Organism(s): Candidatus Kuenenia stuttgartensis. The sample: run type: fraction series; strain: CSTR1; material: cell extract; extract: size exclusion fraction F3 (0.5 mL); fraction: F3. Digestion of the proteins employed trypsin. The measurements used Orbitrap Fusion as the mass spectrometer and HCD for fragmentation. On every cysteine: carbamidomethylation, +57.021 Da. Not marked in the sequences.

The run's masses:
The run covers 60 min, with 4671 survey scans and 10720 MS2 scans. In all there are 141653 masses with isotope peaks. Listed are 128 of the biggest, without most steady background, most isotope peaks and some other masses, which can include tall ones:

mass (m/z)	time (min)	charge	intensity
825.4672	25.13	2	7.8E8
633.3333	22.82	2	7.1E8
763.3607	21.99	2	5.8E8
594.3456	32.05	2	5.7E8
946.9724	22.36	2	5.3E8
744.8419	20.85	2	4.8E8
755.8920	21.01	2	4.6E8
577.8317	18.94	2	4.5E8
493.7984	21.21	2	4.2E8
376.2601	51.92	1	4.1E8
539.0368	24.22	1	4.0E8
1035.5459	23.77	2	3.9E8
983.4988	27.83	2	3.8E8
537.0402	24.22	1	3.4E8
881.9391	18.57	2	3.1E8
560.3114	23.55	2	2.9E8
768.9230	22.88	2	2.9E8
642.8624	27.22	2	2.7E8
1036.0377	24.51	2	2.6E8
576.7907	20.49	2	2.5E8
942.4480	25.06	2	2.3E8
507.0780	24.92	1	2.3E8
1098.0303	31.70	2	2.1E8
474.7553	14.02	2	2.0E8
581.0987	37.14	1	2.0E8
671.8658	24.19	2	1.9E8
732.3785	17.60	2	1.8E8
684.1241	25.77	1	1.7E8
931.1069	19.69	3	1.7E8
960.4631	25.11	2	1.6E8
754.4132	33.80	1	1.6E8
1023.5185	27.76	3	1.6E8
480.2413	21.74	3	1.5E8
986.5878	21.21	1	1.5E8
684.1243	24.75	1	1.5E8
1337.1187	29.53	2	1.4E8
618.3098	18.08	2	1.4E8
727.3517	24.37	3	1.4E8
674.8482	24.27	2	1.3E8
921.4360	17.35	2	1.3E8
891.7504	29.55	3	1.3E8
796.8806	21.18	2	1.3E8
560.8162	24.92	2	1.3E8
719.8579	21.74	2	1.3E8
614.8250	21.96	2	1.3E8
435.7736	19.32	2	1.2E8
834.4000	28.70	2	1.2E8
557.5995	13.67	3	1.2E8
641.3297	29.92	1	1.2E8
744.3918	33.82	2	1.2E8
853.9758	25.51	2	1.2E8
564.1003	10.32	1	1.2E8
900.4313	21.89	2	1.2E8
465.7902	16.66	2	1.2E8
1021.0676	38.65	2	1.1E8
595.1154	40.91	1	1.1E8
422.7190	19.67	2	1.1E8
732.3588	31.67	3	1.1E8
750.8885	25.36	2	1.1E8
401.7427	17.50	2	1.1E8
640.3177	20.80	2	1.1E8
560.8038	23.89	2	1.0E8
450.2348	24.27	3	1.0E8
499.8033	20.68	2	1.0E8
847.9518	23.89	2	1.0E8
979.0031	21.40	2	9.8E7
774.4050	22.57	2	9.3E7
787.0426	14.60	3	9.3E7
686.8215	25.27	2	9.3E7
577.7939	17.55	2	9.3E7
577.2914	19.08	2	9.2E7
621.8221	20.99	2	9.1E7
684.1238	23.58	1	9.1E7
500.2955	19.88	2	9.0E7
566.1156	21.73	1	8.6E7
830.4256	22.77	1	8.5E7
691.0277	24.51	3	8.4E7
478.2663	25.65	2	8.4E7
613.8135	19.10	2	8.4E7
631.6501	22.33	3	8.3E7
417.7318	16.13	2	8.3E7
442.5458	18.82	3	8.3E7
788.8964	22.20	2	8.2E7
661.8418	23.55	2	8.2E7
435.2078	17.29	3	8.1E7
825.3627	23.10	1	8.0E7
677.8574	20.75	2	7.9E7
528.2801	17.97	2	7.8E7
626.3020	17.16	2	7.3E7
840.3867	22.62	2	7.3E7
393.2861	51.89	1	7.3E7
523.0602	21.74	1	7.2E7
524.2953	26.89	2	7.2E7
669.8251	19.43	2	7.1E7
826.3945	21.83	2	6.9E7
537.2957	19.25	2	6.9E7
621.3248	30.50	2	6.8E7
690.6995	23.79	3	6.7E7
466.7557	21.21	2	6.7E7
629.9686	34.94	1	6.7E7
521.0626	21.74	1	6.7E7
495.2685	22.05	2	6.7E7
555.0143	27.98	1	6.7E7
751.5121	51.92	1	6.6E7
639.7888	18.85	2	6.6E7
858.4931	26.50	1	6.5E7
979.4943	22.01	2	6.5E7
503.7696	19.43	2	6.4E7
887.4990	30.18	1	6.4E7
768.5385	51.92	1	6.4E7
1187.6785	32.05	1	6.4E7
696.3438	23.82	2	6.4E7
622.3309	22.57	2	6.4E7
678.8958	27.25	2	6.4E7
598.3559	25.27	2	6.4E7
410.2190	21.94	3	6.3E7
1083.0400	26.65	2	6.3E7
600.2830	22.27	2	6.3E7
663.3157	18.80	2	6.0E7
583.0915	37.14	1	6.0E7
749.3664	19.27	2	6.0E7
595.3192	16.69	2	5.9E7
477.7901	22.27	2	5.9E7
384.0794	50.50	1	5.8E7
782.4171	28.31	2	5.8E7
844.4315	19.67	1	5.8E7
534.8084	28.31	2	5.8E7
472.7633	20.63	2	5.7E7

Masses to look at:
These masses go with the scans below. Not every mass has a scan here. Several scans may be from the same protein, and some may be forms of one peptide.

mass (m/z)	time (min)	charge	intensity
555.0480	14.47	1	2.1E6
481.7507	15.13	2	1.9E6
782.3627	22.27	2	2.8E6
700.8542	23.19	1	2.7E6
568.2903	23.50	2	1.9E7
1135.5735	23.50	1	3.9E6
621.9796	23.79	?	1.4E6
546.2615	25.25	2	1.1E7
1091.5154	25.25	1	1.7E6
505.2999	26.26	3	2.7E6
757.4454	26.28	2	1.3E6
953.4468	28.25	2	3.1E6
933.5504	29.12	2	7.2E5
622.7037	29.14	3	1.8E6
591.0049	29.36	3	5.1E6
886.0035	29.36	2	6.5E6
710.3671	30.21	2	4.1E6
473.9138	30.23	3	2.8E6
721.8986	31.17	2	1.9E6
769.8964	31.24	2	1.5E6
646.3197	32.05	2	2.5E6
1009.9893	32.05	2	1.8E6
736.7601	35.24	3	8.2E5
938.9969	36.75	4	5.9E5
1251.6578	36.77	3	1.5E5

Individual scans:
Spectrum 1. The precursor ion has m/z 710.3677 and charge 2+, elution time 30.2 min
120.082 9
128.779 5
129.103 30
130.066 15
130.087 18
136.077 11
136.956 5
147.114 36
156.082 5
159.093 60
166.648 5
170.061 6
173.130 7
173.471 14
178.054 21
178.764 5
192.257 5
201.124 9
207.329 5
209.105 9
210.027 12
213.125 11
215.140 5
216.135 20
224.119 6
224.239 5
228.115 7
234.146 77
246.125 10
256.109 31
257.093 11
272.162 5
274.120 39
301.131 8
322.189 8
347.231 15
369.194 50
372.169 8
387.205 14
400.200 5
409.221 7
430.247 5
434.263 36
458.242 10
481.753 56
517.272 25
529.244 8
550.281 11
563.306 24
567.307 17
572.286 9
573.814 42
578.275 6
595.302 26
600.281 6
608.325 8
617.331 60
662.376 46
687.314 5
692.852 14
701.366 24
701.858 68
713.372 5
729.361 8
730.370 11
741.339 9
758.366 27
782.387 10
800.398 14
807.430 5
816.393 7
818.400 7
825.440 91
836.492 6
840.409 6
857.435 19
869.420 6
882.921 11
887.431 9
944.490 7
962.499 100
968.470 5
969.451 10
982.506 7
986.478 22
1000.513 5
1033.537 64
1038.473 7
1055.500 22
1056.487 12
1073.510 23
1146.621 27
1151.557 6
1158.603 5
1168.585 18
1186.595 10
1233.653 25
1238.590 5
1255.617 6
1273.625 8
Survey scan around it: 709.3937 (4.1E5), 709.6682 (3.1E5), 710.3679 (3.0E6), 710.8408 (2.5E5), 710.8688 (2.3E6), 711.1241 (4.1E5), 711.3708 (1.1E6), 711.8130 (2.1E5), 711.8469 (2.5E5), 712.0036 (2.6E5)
Identified fragments: {"y1": 147.114, "y2": 234.146, "y3": 347.231, "y4": 434.263, "y5": 563.306, "y6": 662.376, "y7": 825.440, "y8": 962.499, "y8 2+": 481.753, "y9": 1033.537, "y9 2+": 517.272, "y10": 1146.621, "y10 2+": 573.814, "y11": 1233.653, "y11 2+": 617.331, "b2": 274.120, "b3": 387.205, "b4": 458.242, "b5": 595.302, "b6": 758.366, "b7": 857.435, "b8": 986.478, "b9": 1073.510, "b10": 1186.595, "b11": 1273.625, "y1-H2O": 129.103, "y1-NH3": 130.087, "y2-H2O": 216.135, "y7-H2O": 807.430, "y8-H2O": 944.490, "y11-H2O 2+": 608.325, "b2-H2O": 256.109, "b3-H2O": 369.194, "b8-H2O": 968.470, "b9-H2O": 1055.500, "b10-H2O": 1168.585, "b11-H2O": 1255.617, "a2": 246.125, "a4": 430.247, "a5": 567.307, "a6": 730.370, "a10": 1158.603, "precursor-H2O 2+": 701.366, "precursor-NH3 2+": 701.858, "int. SL-CO": 173.130, "int. SL": 201.124, "int. AH": 209.105, "int. SLA": 272.162, "int. HY": 301.131, "int. LAH": 322.189, "int. AHY": 372.169, "int. HYV": 400.200, "int. SLAH": 409.221, "int. HYVE": 529.244, "Y immonium": 136.077, "W immonium": 159.093}
Rank 1: WSLAHYVESLSK
Match probability: 99%
Protein: Hypothetical (Diheme) protein (KsCSTR_07910, Q1PZE8, Kuenenia stuttgartiensis)

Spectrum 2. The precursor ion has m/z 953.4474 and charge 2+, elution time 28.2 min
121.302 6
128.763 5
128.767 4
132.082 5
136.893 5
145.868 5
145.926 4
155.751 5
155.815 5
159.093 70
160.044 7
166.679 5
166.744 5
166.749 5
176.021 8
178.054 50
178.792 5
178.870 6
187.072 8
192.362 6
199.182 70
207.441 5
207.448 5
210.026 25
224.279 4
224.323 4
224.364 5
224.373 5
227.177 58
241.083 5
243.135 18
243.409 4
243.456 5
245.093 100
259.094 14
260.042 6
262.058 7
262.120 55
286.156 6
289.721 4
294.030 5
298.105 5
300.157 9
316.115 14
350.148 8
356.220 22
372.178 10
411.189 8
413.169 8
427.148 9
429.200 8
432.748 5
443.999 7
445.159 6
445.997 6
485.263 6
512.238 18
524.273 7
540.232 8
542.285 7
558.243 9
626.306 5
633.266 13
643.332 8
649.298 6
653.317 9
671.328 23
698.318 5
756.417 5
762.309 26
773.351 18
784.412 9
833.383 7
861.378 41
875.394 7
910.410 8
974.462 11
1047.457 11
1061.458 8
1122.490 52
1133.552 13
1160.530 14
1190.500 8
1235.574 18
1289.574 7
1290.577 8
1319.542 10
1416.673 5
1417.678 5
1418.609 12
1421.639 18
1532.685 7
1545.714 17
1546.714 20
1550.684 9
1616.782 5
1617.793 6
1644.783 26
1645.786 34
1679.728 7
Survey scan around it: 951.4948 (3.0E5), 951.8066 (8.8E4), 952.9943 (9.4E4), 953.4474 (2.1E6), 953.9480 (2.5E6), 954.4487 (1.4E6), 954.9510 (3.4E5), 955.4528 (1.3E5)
Identified fragments: {"y2": 262.120, "y7": 773.351, "y8": 910.410, "y10": 1122.490, "y11": 1235.574, "y13": 1421.639, "y14": 1550.684, "y15": 1679.728, "b2": 227.177, "b3": 356.220, "b4": 485.263, "b5": 542.285, "b6": 671.328, "b7": 784.412, "b10": 1133.552, "b13": 1416.673, "b14": 1545.714, "b15": 1644.783, "y14-H2O": 1532.685, "b5-H2O": 524.273, "b6-H2O": 653.317, "a2": 199.182, "a6": 643.332, "a7": 756.417, "a15": 1616.782, "int. EEG-H2O": 298.105, "int. GEL": 300.157, "int. EEG": 316.115, "int. PDH": 350.148, "int. LEE": 372.178, "int. PADE": 413.169, "int. LEEG": 429.200, "int. EEGE": 445.159, "int. PADEV": 512.238, "int. PDHPAD": 633.266, "int. PADEVW": 698.318, "W immonium": 159.093, "b13 iso1": 1417.678, "b14 iso1": 1546.714, "a15 iso1": 1617.793, "b15 iso1": 1645.786}
Rank 1: LLEEGELPDHPADEVWG
Match probability: 99%
Protein: Hypothetical (Diheme) protein (KsCSTR_07910, Q1PZE8, Kuenenia stuttgartiensis)

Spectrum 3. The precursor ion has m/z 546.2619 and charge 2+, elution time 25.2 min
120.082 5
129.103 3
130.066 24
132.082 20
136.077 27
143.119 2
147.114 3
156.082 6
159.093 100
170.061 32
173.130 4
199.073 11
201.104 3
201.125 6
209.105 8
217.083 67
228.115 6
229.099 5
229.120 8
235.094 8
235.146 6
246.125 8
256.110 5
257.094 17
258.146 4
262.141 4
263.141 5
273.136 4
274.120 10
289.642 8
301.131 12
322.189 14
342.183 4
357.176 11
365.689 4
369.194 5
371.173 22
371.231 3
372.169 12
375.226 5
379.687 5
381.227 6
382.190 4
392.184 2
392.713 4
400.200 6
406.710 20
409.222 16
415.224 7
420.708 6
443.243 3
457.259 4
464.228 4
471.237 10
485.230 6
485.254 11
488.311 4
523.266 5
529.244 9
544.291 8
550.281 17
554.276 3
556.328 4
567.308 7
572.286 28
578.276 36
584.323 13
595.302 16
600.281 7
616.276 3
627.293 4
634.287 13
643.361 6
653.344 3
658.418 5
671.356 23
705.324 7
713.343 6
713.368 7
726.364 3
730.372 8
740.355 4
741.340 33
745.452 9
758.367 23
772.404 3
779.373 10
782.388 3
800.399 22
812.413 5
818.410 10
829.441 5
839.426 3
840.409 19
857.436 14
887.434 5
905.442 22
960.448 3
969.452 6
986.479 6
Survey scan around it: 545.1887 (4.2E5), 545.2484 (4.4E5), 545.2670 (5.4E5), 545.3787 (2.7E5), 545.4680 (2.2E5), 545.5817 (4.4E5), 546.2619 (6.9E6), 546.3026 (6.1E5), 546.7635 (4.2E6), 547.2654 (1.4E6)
Compared with scan 1, this peptide measures about 328.21 Da lighter. Recurring here: scan 1's b2, b5, b6, b7 and b8. Moved by the same mass: that scan's y5 to 235.094 (y2 here), y8 to 634.287 (y5 here), y9 to 705.324 (y6 here), y10 to 818.410 (y7 here), y11 to 905.442 (y8 here).
Identified fragments: {"y2": 235.094, "y5": 634.287, "y6": 705.324, "y7": 818.410, "y8": 905.442, "b2": 274.120, "b5": 595.302, "b6": 758.367, "b6 2+": 379.687, "b7": 857.436, "b8": 986.479, "y2-H2O": 217.083, "y5-H2O": 616.276, "y7-H2O": 800.399, "y8-H2O": 887.434, "b2-H2O": 256.110, "b3-H2O": 369.194, "b6-H2O": 740.355, "b7-H2O": 839.426, "a2": 246.125, "a5": 567.308, "a6": 730.372, "a7": 829.441, "int. LAH": 322.189, "int. AHY": 372.169, "int. YVE": 392.184, "int. HYV": 400.200, "int. SLAH": 409.222, "int. AHYV": 471.237, "int. LAHY": 485.254, "int. HYVE": 529.244, "Y immonium": 136.077, "W immonium": 159.093}
Rank 1: WSLAHYVES
Match probability: 99%
Protein: Hypothetical (Diheme) protein (KsCSTR_07910, Q1PZE8, Kuenenia stuttgartiensis)

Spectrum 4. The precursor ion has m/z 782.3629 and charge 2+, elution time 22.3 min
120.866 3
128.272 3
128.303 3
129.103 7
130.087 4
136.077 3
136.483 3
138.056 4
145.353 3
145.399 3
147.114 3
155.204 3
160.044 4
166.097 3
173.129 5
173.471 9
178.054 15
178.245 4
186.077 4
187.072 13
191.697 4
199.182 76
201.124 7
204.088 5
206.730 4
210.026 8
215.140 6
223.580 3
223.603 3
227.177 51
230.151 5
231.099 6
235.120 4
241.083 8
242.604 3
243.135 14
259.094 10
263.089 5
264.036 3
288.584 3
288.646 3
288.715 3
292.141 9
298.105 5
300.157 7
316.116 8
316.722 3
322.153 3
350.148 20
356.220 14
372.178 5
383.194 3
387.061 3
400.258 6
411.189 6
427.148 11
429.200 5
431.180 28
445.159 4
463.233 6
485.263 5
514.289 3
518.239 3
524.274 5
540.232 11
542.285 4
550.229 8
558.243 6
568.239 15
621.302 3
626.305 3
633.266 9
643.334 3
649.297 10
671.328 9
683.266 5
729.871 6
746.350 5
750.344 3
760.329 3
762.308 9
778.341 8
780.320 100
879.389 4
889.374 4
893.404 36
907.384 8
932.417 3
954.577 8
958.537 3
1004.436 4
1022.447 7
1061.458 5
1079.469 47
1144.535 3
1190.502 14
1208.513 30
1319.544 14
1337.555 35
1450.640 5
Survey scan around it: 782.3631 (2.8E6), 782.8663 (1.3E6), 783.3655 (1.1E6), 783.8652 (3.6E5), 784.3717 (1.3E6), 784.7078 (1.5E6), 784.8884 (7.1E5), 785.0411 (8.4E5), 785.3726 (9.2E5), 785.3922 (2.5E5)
Relative to scan 2, this peptide measures about 342.17 Da lighter. Shared peaks include that scan's b2, b3, b4, b5 and b6. Moved by the same mass: that scan's y7 to 431.180 (y4 here), y8 to 568.239 (y5 here), y10 to 780.320 (y7 here), y11 to 893.404 (y8 here), y13 to 1079.469 (y10 here).
Identified fragments: {"y2": 263.089, "y4": 431.180, "y5": 568.239, "y6": 683.266, "y7": 780.320, "y8": 893.404, "y9": 1022.447, "y10": 1079.469, "y11": 1208.513, "y12": 1337.555, "y13": 1450.640, "b2": 227.177, "b3": 356.220, "b4": 485.263, "b5": 542.285, "b6": 671.328, "y3-H2O": 316.116, "y5-H2O": 550.229, "y7-H2O": 762.308, "y9-H2O": 1004.436, "y10-H2O": 1061.458, "y11-H2O": 1190.502, "y12-H2O": 1319.544, "b5-H2O": 524.274, "a2": 199.182, "a5": 514.289, "a6": 643.334, "int. EG": 187.072, "int. LE-CO": 215.140, "int. EE-CO": 231.099, "int. HP": 235.120, "int. EE-H2O": 241.083, "int. LE": 243.135, "int. EE": 259.094, "int. GEL": 300.157, "int. PDH": 350.148, "int. LEE": 372.178, "int. LEEG": 429.200, "int. EEGE": 445.159, "int. LPDH": 463.233, "int. PDHPA": 518.239, "int. PDHPAD": 633.266}
Rank 1: LLEEGELPDHPADE
Match probability: 99%
Protein: Hypothetical (Diheme) protein (KsCSTR_07910, Q1PZE8, Kuenenia stuttgartiensis)

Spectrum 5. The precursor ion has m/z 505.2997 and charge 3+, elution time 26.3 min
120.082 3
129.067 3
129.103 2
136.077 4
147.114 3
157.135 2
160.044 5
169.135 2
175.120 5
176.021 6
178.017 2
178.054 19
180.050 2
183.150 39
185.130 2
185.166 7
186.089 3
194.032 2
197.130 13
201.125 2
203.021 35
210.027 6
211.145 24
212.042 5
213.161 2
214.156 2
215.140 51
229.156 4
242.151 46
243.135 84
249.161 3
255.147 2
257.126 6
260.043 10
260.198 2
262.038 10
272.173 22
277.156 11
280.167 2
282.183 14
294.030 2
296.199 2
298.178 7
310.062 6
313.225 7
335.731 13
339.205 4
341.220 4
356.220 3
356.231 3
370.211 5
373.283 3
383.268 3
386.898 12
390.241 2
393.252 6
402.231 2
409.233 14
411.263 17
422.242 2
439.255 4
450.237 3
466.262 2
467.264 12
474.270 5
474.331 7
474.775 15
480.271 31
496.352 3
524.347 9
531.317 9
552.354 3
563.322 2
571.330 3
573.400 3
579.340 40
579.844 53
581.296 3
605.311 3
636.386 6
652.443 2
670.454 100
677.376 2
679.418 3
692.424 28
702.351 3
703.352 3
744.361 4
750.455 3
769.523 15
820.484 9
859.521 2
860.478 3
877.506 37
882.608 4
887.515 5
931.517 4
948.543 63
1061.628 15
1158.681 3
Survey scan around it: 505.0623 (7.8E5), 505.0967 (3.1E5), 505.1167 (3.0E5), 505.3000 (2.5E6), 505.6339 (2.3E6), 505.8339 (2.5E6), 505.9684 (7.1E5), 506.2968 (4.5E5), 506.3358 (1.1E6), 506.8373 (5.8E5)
Identified fragments: {"y1": 175.120, "y2": 272.173, "y3": 409.233, "y4": 480.271, "y5": 579.340, "y6": 692.424, "y7": 820.484, "y8": 877.506, "y8 2+": 439.255, "y9": 948.543, "y9 2+": 474.775, "y10": 1061.628, "y10 2+": 531.317, "y11": 1158.681, "y11 2+": 579.844, "y11 3+": 386.898, "y12 2+": 636.386, "b2": 243.135, "b3": 356.220, "y2-NH3": 255.147, "y7-NH3 2+": 402.231, "y8-NH3": 860.478, "y9-NH3": 931.517, "y9-NH3 2+": 466.262, "y11-NH3 2+": 571.330, "a2": 215.140, "int. AG": 129.067, "int. LA-CO": 157.135, "int. IP-CO": 183.150, "int. LA": 185.130, "int. IV-CO": 185.166, "int. GQ": 186.089, "int. IP": 211.145, "int. IV": 213.161, "int. QI-CO": 214.156, "int. QI": 242.151, "int. AGQ": 257.126, "int. PLA": 282.183, "int. PLAG": 339.205, "int. QIV": 341.220, "int. LAGQ": 370.211, "int. PLAGQ": 467.264}
Rank 1: LEIPLAGQIVAHPR
Match probability: 99%
Protein: Hypothetical (Diheme) protein (KsCSTR_07910, Q1PZE8, Kuenenia stuttgartiensis)

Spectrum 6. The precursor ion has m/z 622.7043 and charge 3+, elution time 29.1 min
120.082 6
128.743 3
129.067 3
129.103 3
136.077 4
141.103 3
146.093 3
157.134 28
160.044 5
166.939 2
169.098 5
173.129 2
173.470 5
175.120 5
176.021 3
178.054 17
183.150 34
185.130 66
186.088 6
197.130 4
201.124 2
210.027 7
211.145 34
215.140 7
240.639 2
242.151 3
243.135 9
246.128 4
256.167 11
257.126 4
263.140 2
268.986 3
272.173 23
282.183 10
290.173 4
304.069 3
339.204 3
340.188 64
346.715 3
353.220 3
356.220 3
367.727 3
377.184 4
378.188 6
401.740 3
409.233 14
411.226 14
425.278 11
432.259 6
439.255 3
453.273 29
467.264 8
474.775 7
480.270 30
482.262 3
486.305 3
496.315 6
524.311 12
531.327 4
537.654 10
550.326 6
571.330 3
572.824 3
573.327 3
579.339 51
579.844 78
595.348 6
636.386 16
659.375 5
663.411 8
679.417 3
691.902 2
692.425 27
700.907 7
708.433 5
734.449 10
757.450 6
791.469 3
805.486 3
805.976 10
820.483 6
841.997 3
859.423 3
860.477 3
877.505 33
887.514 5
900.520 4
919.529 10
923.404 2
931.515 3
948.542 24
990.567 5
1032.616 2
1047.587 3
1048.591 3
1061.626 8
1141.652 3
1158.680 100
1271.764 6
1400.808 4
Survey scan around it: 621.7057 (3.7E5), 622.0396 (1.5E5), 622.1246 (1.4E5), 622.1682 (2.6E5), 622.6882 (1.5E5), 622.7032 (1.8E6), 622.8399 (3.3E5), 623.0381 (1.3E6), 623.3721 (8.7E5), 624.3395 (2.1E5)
Compared with scan 5, the neutral mass is about 352.21 Da heavier. Shared peaks include that scan's y8, y8 2+, y9, y9 2+, y10, y11, y11 2+ and y12 2+. Moved by the same mass: scan 5's b2 to 595.348 (b6 here), b3 to 708.433 (b7 here).
Identified fragments: {"y1": 175.120, "y2": 272.173, "y3": 409.233, "y4": 480.270, "y4 2+": 240.639, "y5": 579.339, "y5 2+": 290.173, "y6": 692.425, "y6 2+": 346.715, "y7": 820.483, "y8": 877.505, "y8 2+": 439.255, "y9": 948.542, "y9 2+": 474.775, "y10": 1061.626, "y11": 1158.680, "y11 2+": 579.844, "y12": 1271.764, "y12 2+": 636.386, "y13": 1400.808, "y13 2+": 700.907, "y14 2+": 757.450, "y15 2+": 805.976, "y15 3+": 537.654, "b2": 185.130, "b3": 256.167, "b4": 353.220, "b6": 595.348, "b7": 708.433, "b8": 805.486, "y8-NH3": 860.477, "y9-NH3": 931.515, "y11-NH3": 1141.652, "y11-NH3 2+": 571.330, "y13-H2O 2+": 691.902, "a2": 157.134, "int. AG": 129.067, "int. AP-CO": 141.103, "int. AP": 169.098, "int. PL-CO": 183.150, "int. GQ": 186.088, "int. PL": 211.145, "int. LE-CO": 215.140, "int. QI": 242.151, "int. LE": 243.135, "int. AGQ": 257.126, "int. APL": 282.183, "int. PLAG": 339.204, "int. PLE": 340.188, "int. LEI": 356.220, "int. APLE": 411.226, "int. PLEI": 453.273, "int. PLAGQ": 467.264, "int. PLEIP": 550.326, "int. PLEIPL": 663.411}
Rank 1: LAAPLEIPLAGQIVAHPR
Match probability: 99%
Protein: Hypothetical (Diheme) protein (KsCSTR_07910, Q1PZE8, Kuenenia stuttgartiensis)

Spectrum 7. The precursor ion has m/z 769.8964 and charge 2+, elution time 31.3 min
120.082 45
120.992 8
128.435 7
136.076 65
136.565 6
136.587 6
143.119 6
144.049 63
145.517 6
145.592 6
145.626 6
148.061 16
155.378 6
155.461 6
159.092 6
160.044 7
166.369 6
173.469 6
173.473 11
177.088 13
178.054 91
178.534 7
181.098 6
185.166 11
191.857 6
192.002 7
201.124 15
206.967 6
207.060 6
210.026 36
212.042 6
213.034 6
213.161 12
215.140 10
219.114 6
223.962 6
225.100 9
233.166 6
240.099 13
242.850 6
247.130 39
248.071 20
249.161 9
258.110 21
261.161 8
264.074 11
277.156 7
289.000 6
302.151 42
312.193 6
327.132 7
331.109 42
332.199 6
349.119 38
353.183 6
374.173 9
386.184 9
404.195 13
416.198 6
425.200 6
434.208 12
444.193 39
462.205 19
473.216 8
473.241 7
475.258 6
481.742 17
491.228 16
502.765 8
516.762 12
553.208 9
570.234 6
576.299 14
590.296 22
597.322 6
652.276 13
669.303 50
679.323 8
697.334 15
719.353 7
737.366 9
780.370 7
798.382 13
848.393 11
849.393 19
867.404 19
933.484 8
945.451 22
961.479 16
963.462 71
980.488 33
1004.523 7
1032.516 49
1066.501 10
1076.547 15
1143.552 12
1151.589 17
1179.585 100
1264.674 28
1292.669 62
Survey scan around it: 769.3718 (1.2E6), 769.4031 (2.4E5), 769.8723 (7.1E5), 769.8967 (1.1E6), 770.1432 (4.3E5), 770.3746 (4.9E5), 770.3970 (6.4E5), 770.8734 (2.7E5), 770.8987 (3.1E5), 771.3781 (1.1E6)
Identified fragments: {"y1": 148.061, "y2": 247.130, "b6": 719.353, "b7": 848.393, "b8": 961.479, "b9": 1032.516, "b9 2+": 516.762, "b10": 1179.585, "b10 2+": 590.296, "b11": 1292.669, "a2": 143.119, "a8": 933.484, "a9": 1004.523, "a10": 1151.589, "a11": 1264.674, "int. IAF": 332.199, "F immonium": 120.082, "Y immonium": 136.076}
Rank 1: GLYNDREIAFLVE
Match probability: 99%
Protein: Hypothetical (Diheme) protein (KsCSTR_07910, Q1PZE8, Kuenenia stuttgartiensis)

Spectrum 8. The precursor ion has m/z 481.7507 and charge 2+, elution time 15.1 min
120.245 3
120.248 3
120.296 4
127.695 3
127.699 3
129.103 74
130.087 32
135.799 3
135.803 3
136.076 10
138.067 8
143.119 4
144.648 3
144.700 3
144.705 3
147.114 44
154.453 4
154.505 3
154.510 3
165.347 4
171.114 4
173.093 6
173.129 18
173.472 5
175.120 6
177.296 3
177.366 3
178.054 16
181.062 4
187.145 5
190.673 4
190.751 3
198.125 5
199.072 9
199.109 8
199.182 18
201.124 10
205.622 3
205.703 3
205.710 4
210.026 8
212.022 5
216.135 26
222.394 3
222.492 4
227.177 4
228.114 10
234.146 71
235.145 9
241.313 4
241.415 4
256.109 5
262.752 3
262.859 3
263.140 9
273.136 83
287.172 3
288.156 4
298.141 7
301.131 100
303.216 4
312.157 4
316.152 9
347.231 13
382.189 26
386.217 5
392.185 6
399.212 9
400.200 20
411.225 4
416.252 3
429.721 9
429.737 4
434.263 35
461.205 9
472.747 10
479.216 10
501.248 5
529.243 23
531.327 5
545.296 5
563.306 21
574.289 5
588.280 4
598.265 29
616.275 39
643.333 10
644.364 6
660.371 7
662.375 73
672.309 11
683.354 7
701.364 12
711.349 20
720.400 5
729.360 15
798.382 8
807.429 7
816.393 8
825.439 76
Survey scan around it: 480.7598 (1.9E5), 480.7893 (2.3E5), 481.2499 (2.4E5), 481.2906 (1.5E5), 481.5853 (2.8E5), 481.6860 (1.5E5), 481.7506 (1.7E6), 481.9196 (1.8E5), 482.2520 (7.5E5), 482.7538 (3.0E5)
Against scan 1, this peptide measures about 457.23 Da lighter. Shared peaks include scan 1's y1, y2, y3, y4, y5, y6 and y7. Shifted by that mass: that scan's b6 to 301.131 (b2 here), b7 to 400.200 (b3 here), b8 to 529.243 (b4 here), b9 to 616.275 (b5 here), b10 to 729.360 (b6 here).
Identified fragments: {"y1": 147.114, "y2": 234.146, "y3": 347.231, "y4": 434.263, "y5": 563.306, "y6": 662.375, "y7": 825.439, "b2": 301.131, "b3": 400.200, "b4": 529.243, "b5": 616.275, "b6": 729.360, "b7": 816.393, "y1-H2O": 129.103, "y1-NH3": 130.087, "y2-H2O": 216.135, "y4-H2O": 416.252, "y5-H2O": 545.296, "y6-H2O": 644.364, "y7-H2O": 807.429, "b3-H2O": 382.189, "b5-H2O": 598.265, "b6-H2O": 711.349, "b7-H2O": 798.382, "a2": 273.136, "a4": 501.248, "a5": 588.280, "a6": 701.364, "precursor-H2O 2+": 472.747, "int. SL-CO": 173.129, "int. SL": 201.124, "int. YV-CO": 235.145, "int. YV": 263.140, "int. SLS": 288.156, "int. VES-H2O": 298.141, "int. VES": 316.152, "int. YVE": 392.185, "int. YVES": 479.216, "Y immonium": 136.076}
Rank 1: HYVESLSK
Match probability: 99%
Protein: Hypothetical (Diheme) protein (KsCSTR_07910, Q1PZE8, Kuenenia stuttgartiensis)

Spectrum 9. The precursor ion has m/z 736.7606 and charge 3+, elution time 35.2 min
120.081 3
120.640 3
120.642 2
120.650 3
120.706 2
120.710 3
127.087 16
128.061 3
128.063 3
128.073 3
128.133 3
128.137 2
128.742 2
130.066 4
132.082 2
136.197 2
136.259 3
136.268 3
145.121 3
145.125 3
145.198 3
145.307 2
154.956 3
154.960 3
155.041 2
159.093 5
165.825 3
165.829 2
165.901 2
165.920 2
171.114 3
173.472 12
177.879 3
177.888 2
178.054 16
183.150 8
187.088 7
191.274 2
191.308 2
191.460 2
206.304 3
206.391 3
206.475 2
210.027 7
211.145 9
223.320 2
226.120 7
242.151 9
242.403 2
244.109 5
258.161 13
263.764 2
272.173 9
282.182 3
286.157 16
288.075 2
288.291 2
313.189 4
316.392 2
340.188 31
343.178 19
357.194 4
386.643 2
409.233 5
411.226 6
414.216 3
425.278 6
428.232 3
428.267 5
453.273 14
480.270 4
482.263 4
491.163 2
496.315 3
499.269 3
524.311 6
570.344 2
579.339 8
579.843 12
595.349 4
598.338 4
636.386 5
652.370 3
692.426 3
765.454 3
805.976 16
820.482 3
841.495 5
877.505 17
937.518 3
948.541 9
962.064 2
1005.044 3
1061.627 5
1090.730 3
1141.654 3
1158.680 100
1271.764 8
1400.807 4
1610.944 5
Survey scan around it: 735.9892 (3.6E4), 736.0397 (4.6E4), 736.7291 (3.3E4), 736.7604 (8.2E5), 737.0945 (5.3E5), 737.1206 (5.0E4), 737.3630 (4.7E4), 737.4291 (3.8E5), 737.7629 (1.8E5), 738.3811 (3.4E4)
Against scan 6, the neutral mass is about 342.17 Da heavier. Recurring here: that scan's y9, y10, y11, y11 2+, y12, y12 2+, y13 and y15 2+. Moved by the same mass: scan 6's b3 to 598.338 (b6 here), b6 to 937.518 (b9 here).
Identified fragments: {"y2": 272.173, "y3": 409.233, "y4": 480.270, "y5": 579.339, "y6": 692.426, "y7": 820.482, "y8": 877.505, "y9": 948.541, "y10": 1061.627, "y11": 1158.680, "y11 2+": 579.843, "y12": 1271.764, "y12 2+": 636.386, "y13": 1400.807, "y15": 1610.944, "y15 2+": 805.976, "y16 2+": 841.495, "y19 2+": 962.064, "b2": 286.157, "b3": 343.178, "b6": 598.338, "b9": 937.518, "y11-NH3": 1141.654, "a2": 258.161, "a6": 570.344, "int. GL": 171.114, "int. PL-CO": 183.150, "int. PL": 211.145, "int. QI": 242.151, "int. WG": 244.109, "int. APL": 282.182, "int. GLAA": 313.189, "int. PLE": 340.188, "int. WGL": 357.194, "int. APLE": 411.226, "int. WGLA": 428.232, "int. PLEI": 453.273, "W immonium": 159.093}
Rank 1: VWGLAAPLEIPLAGQIVAHPR
Match probability: 99%
Protein: Hypothetical (Diheme) protein (KsCSTR_07910, Q1PZE8, Kuenenia stuttgartiensis)

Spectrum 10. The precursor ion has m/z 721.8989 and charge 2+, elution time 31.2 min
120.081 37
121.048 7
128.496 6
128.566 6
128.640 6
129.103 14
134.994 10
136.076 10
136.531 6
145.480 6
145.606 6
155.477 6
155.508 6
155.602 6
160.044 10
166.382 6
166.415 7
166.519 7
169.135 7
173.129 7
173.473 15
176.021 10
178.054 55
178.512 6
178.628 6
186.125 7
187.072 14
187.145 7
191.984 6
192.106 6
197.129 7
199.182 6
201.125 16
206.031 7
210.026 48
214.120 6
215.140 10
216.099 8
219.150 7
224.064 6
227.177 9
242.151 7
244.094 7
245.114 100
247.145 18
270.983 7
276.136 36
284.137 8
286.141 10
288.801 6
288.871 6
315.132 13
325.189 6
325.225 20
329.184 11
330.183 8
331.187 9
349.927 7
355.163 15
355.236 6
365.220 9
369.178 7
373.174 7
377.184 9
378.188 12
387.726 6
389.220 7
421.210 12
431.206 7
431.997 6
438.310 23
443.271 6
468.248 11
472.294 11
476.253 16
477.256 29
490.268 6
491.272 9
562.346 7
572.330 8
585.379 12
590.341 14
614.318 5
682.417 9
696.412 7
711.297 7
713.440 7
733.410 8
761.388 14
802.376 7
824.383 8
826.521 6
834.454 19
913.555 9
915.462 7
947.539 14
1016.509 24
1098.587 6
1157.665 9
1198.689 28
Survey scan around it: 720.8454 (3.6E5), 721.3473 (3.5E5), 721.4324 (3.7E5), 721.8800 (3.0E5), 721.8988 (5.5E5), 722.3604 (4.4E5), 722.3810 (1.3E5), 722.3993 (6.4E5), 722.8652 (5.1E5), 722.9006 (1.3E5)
Identified fragments: {"y2": 245.114, "y6": 682.417, "y10": 1157.665, "b2": 187.072, "b3": 286.141, "b4": 373.174, "b6": 614.318, "b7": 761.388, "b11": 1198.689, "b4-H2O": 355.163, "b5-H2O": 468.248, "int. PVK": 325.225, "int. SLQ": 329.184, "int. LQF": 389.220, "int. PVKI": 438.310, "int. FPVK": 472.294, "int. SLQF": 476.253, "F immonium": 120.081}
Rank 1: DAVSLQFPVKIPE
Match probability: 99%
Protein: Hypothetical (Diheme) protein (KsCSTR_07910, Q1PZE8, Kuenenia stuttgartiensis)

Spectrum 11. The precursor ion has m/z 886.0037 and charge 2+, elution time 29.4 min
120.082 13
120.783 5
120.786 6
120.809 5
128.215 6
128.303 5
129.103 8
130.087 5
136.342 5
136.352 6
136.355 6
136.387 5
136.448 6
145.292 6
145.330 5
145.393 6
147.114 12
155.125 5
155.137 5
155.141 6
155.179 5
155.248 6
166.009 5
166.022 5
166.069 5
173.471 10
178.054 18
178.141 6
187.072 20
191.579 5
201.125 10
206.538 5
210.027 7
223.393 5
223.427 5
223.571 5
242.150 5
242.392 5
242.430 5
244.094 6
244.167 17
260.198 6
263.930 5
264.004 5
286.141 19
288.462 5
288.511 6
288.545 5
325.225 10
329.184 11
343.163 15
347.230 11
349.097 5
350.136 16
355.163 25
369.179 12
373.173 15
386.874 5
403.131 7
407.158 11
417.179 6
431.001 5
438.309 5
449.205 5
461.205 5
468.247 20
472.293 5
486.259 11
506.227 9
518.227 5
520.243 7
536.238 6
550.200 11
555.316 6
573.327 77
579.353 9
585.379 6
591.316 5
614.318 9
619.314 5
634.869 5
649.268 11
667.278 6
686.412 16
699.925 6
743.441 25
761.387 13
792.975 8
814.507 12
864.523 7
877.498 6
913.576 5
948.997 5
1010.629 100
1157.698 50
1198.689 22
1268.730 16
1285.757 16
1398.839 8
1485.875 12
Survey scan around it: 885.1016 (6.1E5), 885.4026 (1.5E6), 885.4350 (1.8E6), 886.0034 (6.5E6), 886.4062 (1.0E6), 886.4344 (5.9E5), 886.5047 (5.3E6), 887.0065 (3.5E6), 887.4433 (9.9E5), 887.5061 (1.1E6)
Against scan 10, this peptide measures about 328.21 Da heavier. The peaks in common include scan 10's b2, b3, b4, b6, b7 and b11. Moved by the same mass: scan 10's y2 to 573.327 (y5 here), y6 to 1010.629 (y9 here), y10 to 1485.875 (y13 here).
Identified fragments: {"y1": 147.114, "y2": 260.198, "y3": 347.230, "y5": 573.327, "y6": 686.412, "y7": 814.507, "y8": 913.576, "y9": 1010.629, "y10": 1157.698, "y10 2+": 579.353, "y11": 1285.757, "y12": 1398.839, "y12 2+": 699.925, "y13": 1485.875, "y13 2+": 743.441, "y14 2+": 792.975, "b2": 187.072, "b3": 286.141, "b4": 373.173, "b5": 486.259, "b6": 614.318, "b7": 761.387, "b11": 1198.689, "y1-H2O": 129.103, "y1-NH3": 130.087, "y5-H2O": 555.316, "y11-NH3": 1268.730, "y11-NH3 2+": 634.869, "b4-H2O": 355.163, "b5-H2O": 468.247, "precursor-NH3 2+": 877.498, "int. SL": 201.125, "int. LQ": 242.150, "int. PVK": 325.225, "int. SLQ": 329.184, "int. PVKI": 438.309, "int. FPVK": 472.293, "F immonium": 120.082}
Rank 1: DAVSLQFPVKIPESLK
Match probability: 99%
Protein: Hypothetical (Diheme) protein (KsCSTR_07910, Q1PZE8, Kuenenia stuttgartiensis)

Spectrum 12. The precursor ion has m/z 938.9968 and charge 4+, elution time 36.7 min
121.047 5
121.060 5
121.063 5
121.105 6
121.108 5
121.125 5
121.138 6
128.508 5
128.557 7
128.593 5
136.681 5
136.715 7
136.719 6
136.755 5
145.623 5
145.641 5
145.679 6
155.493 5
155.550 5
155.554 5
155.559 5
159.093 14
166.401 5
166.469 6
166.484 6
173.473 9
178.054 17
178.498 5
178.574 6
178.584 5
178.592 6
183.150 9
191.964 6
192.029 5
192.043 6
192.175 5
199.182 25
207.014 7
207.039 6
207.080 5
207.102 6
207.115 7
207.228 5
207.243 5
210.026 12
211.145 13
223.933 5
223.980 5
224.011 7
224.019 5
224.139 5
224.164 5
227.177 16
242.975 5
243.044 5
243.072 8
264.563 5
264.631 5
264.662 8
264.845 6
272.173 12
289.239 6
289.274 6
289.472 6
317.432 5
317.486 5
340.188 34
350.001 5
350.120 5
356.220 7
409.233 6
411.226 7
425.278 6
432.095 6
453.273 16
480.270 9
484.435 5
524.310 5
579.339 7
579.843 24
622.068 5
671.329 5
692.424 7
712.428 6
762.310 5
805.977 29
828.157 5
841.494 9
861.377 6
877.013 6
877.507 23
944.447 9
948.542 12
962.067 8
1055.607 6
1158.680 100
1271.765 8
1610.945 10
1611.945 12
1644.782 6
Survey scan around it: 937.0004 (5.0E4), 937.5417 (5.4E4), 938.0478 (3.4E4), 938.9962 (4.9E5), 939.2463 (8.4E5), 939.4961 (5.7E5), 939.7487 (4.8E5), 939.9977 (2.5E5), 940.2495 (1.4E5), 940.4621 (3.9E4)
Relative to scan 9, this peptide measures about 1544.70 Da heavier. The peaks in common include that scan's y9, y11, y11 2+, y12, y15, y15 2+, y16 2+ and y19 2+.
Identified fragments: {"y2": 272.173, "y3": 409.233, "y4": 480.270, "y5": 579.339, "y6": 692.424, "y8": 877.507, "y9": 948.542, "y11": 1158.680, "y11 2+": 579.843, "y12": 1271.765, "y15": 1610.945, "y15 2+": 805.977, "y16 2+": 841.494, "y17 2+": 877.013, "y19 2+": 962.067, "b2": 227.177, "b3": 356.220, "b6": 671.329, "b15": 1644.782, "b17 2+": 944.447, "a2": 199.182, "int. LP-CO": 183.150, "int. LP": 211.145, "int. ELP": 340.188, "int. APLE": 411.226, "int. PLEI": 453.273, "W immonium": 159.093, "y15 iso1": 1611.945}
Rank 1: LLEEGELPDHPADEVWGLAAPLEIPLAGQIVAHPR
Match probability: 99%
Protein: Hypothetical (Diheme) protein (KsCSTR_07910, Q1PZE8, Kuenenia stuttgartiensis)

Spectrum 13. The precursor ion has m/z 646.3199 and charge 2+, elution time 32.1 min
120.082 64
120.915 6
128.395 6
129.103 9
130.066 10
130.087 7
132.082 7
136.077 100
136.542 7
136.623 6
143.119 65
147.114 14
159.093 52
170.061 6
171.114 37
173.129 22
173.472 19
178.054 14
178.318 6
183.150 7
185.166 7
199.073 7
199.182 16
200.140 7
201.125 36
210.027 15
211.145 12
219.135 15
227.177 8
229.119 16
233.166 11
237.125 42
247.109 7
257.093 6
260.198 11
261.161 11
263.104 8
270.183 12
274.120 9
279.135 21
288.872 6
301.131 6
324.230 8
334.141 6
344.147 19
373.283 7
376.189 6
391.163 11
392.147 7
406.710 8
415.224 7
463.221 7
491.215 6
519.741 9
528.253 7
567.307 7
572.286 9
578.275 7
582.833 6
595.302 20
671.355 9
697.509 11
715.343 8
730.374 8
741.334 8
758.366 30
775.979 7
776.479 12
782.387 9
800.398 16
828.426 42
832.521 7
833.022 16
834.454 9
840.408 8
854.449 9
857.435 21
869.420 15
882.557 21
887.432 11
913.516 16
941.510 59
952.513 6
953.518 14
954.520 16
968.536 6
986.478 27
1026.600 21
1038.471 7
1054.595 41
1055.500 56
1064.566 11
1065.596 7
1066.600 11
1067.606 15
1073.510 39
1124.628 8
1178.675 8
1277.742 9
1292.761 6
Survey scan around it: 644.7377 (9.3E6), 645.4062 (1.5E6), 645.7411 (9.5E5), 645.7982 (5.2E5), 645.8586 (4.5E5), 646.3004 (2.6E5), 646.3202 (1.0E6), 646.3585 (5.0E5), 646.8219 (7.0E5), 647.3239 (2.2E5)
Relative to scan 1, this peptide measures about 128.10 Da lighter. Recurring here: that scan's b2, b5, b6, b7, b8 and b9. Shifted by that mass: scan 1's y3 to 219.135 (y2 here).
Identified fragments: {"y2": 219.135, "b2": 274.120, "b5": 595.302, "b6": 758.366, "b7": 857.435, "b8": 986.478, "b9": 1073.510, "y2-H2O": 201.125, "y8-H2O": 887.432, "b9-H2O": 1055.500, "b9-H2O 2+": 528.253, "a5": 567.307, "a6": 730.374, "Y immonium": 136.077, "W immonium": 159.093}
Rank 1: WSLAHYVESLS
Match probability: 99%
Protein: Hypothetical (Diheme) protein (KsCSTR_07910, Q1PZE8, Kuenenia stuttgartiensis)

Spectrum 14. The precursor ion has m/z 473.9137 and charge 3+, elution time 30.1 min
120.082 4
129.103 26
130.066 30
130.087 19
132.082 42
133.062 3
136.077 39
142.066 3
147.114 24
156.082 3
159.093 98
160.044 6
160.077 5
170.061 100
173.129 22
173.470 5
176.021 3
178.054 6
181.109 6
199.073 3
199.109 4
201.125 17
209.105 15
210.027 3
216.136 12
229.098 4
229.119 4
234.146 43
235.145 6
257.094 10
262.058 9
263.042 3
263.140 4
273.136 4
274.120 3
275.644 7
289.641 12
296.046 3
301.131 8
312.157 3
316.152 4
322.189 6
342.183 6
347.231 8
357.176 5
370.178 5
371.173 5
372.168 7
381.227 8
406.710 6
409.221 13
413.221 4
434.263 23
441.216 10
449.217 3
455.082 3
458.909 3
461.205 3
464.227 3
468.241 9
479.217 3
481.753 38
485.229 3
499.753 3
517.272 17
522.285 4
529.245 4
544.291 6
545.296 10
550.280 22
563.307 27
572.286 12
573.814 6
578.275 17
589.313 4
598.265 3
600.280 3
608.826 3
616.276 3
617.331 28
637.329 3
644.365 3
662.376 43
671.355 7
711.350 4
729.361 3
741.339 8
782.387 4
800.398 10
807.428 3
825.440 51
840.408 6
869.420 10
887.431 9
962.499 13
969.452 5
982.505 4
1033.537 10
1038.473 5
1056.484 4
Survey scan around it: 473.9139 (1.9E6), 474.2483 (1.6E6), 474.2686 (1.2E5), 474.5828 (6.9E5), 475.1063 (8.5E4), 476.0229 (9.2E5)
The same neutral mass as scan 1, at another charge and at about the same time. Recurring here: that scan's y6, y7, y8, y8 2+, y9, y9 2+, y10 2+ and y11 2+.
Identified fragments: {"y1": 147.114, "y2": 234.146, "y3": 347.231, "y4": 434.263, "y5": 563.307, "y6": 662.376, "y7": 825.440, "y7 2+": 413.221, "y8": 962.499, "y8 2+": 481.753, "y9": 1033.537, "y9 2+": 517.272, "y10 2+": 573.814, "y11 2+": 617.331, "b2": 274.120, "y1-H2O": 129.103, "y1-NH3": 130.087, "y2-H2O": 216.136, "y5-H2O": 545.296, "y6-H2O": 644.365, "y7-H2O": 807.428, "precursor-NH3 3+": 468.241, "int. SL-CO": 173.129, "int. AH-CO": 181.109, "int. SL": 201.125, "int. AH": 209.105, "int. VE": 229.119, "int. YV-CO": 235.145, "int. YV": 263.140, "int. HY-CO": 273.136, "int. HY": 301.131, "int. VES": 316.152, "int. LAH": 322.189, "int. AHY": 372.168, "int. SLAH": 409.221, "int. YVES": 479.217, "int. HYVE": 529.245, "Y immonium": 136.077, "W immonium": 159.093}
Rank 1: WSLAHYVESLSK
Match probability: 99%
Protein: Hypothetical (Diheme) protein (KsCSTR_07910, Q1PZE8, Kuenenia stuttgartiensis)

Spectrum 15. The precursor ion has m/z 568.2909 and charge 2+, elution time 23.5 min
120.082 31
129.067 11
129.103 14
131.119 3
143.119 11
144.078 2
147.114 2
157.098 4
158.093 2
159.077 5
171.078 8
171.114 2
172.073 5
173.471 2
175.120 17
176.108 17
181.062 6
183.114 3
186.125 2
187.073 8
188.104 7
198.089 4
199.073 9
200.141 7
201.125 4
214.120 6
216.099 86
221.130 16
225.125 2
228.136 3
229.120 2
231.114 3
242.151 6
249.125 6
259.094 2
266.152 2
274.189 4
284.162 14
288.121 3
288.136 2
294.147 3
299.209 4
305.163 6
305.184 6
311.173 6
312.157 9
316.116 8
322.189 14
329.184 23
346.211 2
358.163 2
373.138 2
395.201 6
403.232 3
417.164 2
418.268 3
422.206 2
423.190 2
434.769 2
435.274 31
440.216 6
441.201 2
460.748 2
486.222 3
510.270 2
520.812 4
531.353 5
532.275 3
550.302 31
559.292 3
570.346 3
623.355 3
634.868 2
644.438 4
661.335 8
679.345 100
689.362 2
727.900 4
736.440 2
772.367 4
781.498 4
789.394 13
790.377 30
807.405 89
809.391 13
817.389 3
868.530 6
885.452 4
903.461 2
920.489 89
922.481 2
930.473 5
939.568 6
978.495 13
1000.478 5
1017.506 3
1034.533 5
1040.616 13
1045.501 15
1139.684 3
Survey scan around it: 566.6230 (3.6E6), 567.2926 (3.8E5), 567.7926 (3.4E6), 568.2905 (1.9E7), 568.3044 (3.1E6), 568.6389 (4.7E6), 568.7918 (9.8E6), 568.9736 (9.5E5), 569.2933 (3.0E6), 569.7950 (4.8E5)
Identified fragments: {"y1": 175.120, "y2": 322.189, "y3": 435.274, "y4": 550.302, "y5": 679.345, "y6": 807.405, "y7": 920.489, "y7 2+": 460.748, "y8": 1034.533, "b2": 216.099, "b3": 329.184, "y1-NH3": 158.093, "y2-NH3": 305.163, "y5-H2O": 661.335, "y6-H2O": 789.394, "y6-NH3": 790.377, "y6-H2O 2+": 395.201, "y7-NH3": 903.461, "y8-NH3": 1017.506, "b2-H2O": 198.089, "b2-NH3": 199.073, "b3-H2O": 311.173, "b3-NH3": 312.157, "b4-NH3": 440.216, "a2": 188.104, "precursor-H2O 2+": 559.292, "int. NL-CO": 200.141, "int. DI-CO": 201.125, "int. NL": 228.136, "int. DI": 229.120, "int. LQ": 242.151, "int. EDI": 358.163, "int. QED": 373.138, "int. LQED": 486.222, "F immonium": 120.082}
Rank 1: TNLQEDIFR
Match probability: 99%
Protein: Hypothetical (Diheme) protein (KsCSTR_07910, Q1PZE8, Kuenenia stuttgartiensis)

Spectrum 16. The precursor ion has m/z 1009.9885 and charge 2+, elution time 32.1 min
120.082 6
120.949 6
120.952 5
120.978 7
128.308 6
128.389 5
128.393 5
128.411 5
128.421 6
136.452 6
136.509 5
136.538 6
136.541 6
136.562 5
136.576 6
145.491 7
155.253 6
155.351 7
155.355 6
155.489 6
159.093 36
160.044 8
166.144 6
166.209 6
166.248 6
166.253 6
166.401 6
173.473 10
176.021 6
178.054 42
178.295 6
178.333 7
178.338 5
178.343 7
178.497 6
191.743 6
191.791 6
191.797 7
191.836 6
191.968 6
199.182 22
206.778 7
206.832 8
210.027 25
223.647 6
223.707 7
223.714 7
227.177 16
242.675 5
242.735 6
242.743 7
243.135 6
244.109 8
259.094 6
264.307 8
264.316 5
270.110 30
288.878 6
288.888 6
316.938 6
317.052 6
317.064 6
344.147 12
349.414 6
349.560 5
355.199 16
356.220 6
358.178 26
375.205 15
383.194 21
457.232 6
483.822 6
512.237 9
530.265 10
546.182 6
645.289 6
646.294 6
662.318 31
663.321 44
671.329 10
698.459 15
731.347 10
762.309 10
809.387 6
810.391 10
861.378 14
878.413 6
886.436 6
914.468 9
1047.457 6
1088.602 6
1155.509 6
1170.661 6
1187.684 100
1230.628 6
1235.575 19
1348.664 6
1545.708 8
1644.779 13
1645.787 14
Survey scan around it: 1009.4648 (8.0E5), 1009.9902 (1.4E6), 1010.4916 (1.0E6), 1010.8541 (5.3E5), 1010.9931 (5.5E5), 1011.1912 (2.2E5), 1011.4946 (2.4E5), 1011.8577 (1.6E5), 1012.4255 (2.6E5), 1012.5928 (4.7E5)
Relative to scan 2, the neutral mass is about 113.08 Da heavier. Recurring here: that scan's b2, b3, b6, b14 and b15. Shifted by that mass: that scan's y2 to 375.205 (y3 here), y7 to 886.436 (y8 here), y10 to 1235.575 (y11 here), y11 to 1348.664 (y12 here).
Identified fragments: {"y3": 375.205, "y8": 886.436, "y11": 1235.575, "y12": 1348.664, "b2": 227.177, "b3": 356.220, "b6": 671.329, "b14": 1545.708, "b15": 1644.779, "a2": 199.182, "W immonium": 159.093, "b15 iso1": 1645.787}
Rank 1: LLEEGELPDHPADEVWGL
Match probability: 90%
Protein: Hypothetical (Diheme) protein (KsCSTR_07910, Q1PZE8, Kuenenia stuttgartiensis)

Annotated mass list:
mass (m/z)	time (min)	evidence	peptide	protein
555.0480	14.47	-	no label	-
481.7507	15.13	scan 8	HYVESLSK	Hypothetical (Diheme) protein (Q1PZE8)
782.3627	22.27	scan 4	LLEEGELPDHPADE	Hypothetical (Diheme) protein (Q1PZE8)
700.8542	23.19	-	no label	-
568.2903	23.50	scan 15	TNLQEDIFR	Hypothetical (Diheme) protein (Q1PZE8)
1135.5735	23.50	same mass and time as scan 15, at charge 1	TNLQEDIFR	Hypothetical (Diheme) protein (Q1PZE8)
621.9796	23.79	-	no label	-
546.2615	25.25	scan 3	WSLAHYVES	Hypothetical (Diheme) protein (Q1PZE8)
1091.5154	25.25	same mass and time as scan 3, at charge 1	WSLAHYVES	Hypothetical (Diheme) protein (Q1PZE8)
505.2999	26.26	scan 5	LEIPLAGQIVAHPR	Hypothetical (Diheme) protein (Q1PZE8)
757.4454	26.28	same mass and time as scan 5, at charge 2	LEIPLAGQIVAHPR	Hypothetical (Diheme) protein (Q1PZE8)
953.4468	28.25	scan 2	LLEEGELPDHPADEVWG	Hypothetical (Diheme) protein (Q1PZE8)
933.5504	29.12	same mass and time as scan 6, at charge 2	LAAPLEIPLAGQIVAHPR	Hypothetical (Diheme) protein (Q1PZE8)
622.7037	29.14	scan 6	LAAPLEIPLAGQIVAHPR	Hypothetical (Diheme) protein (Q1PZE8)
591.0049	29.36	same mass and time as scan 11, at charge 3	DAVSLQFPVKIPESLK	Hypothetical (Diheme) protein (Q1PZE8)
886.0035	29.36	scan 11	DAVSLQFPVKIPESLK	Hypothetical (Diheme) protein (Q1PZE8)
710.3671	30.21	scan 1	WSLAHYVESLSK	Hypothetical (Diheme) protein (Q1PZE8)
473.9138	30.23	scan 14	WSLAHYVESLSK	Hypothetical (Diheme) protein (Q1PZE8)
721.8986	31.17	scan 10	DAVSLQFPVKIPE	Hypothetical (Diheme) protein (Q1PZE8)
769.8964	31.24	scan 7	GLYNDREIAFLVE	Hypothetical (Diheme) protein (Q1PZE8)
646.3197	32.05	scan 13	WSLAHYVESLS	Hypothetical (Diheme) protein (Q1PZE8)
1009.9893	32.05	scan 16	LLEEGELPDHPADEVWGL	Hypothetical (Diheme) protein (Q1PZE8)
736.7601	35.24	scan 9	VWGLAAPLEIPLAGQIVAHPR	Hypothetical (Diheme) protein (Q1PZE8)
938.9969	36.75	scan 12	LLEEGELPDHPADEVWGLAAPLEIPLAGQIVAHPR	Hypothetical (Diheme) protein (Q1PZE8)
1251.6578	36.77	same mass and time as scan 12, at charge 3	LLEEGELPDHPADEVWGLAAPLEIPLAGQIVAHPR	Hypothetical (Diheme) protein (Q1PZE8)

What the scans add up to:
- Scans 1, 2, 3, 4, 5, 6, 7, 8, 9, 10, 11, 12, 13, 14, 15 and 16: 15 peptides of Hypothetical (Diheme) protein (KsCSTR_07910, Q1PZE8, Kuenenia stuttgartiensis). These scans cover residues 257-268, 280-314, 327-339 and 344-368 of its 535 residues.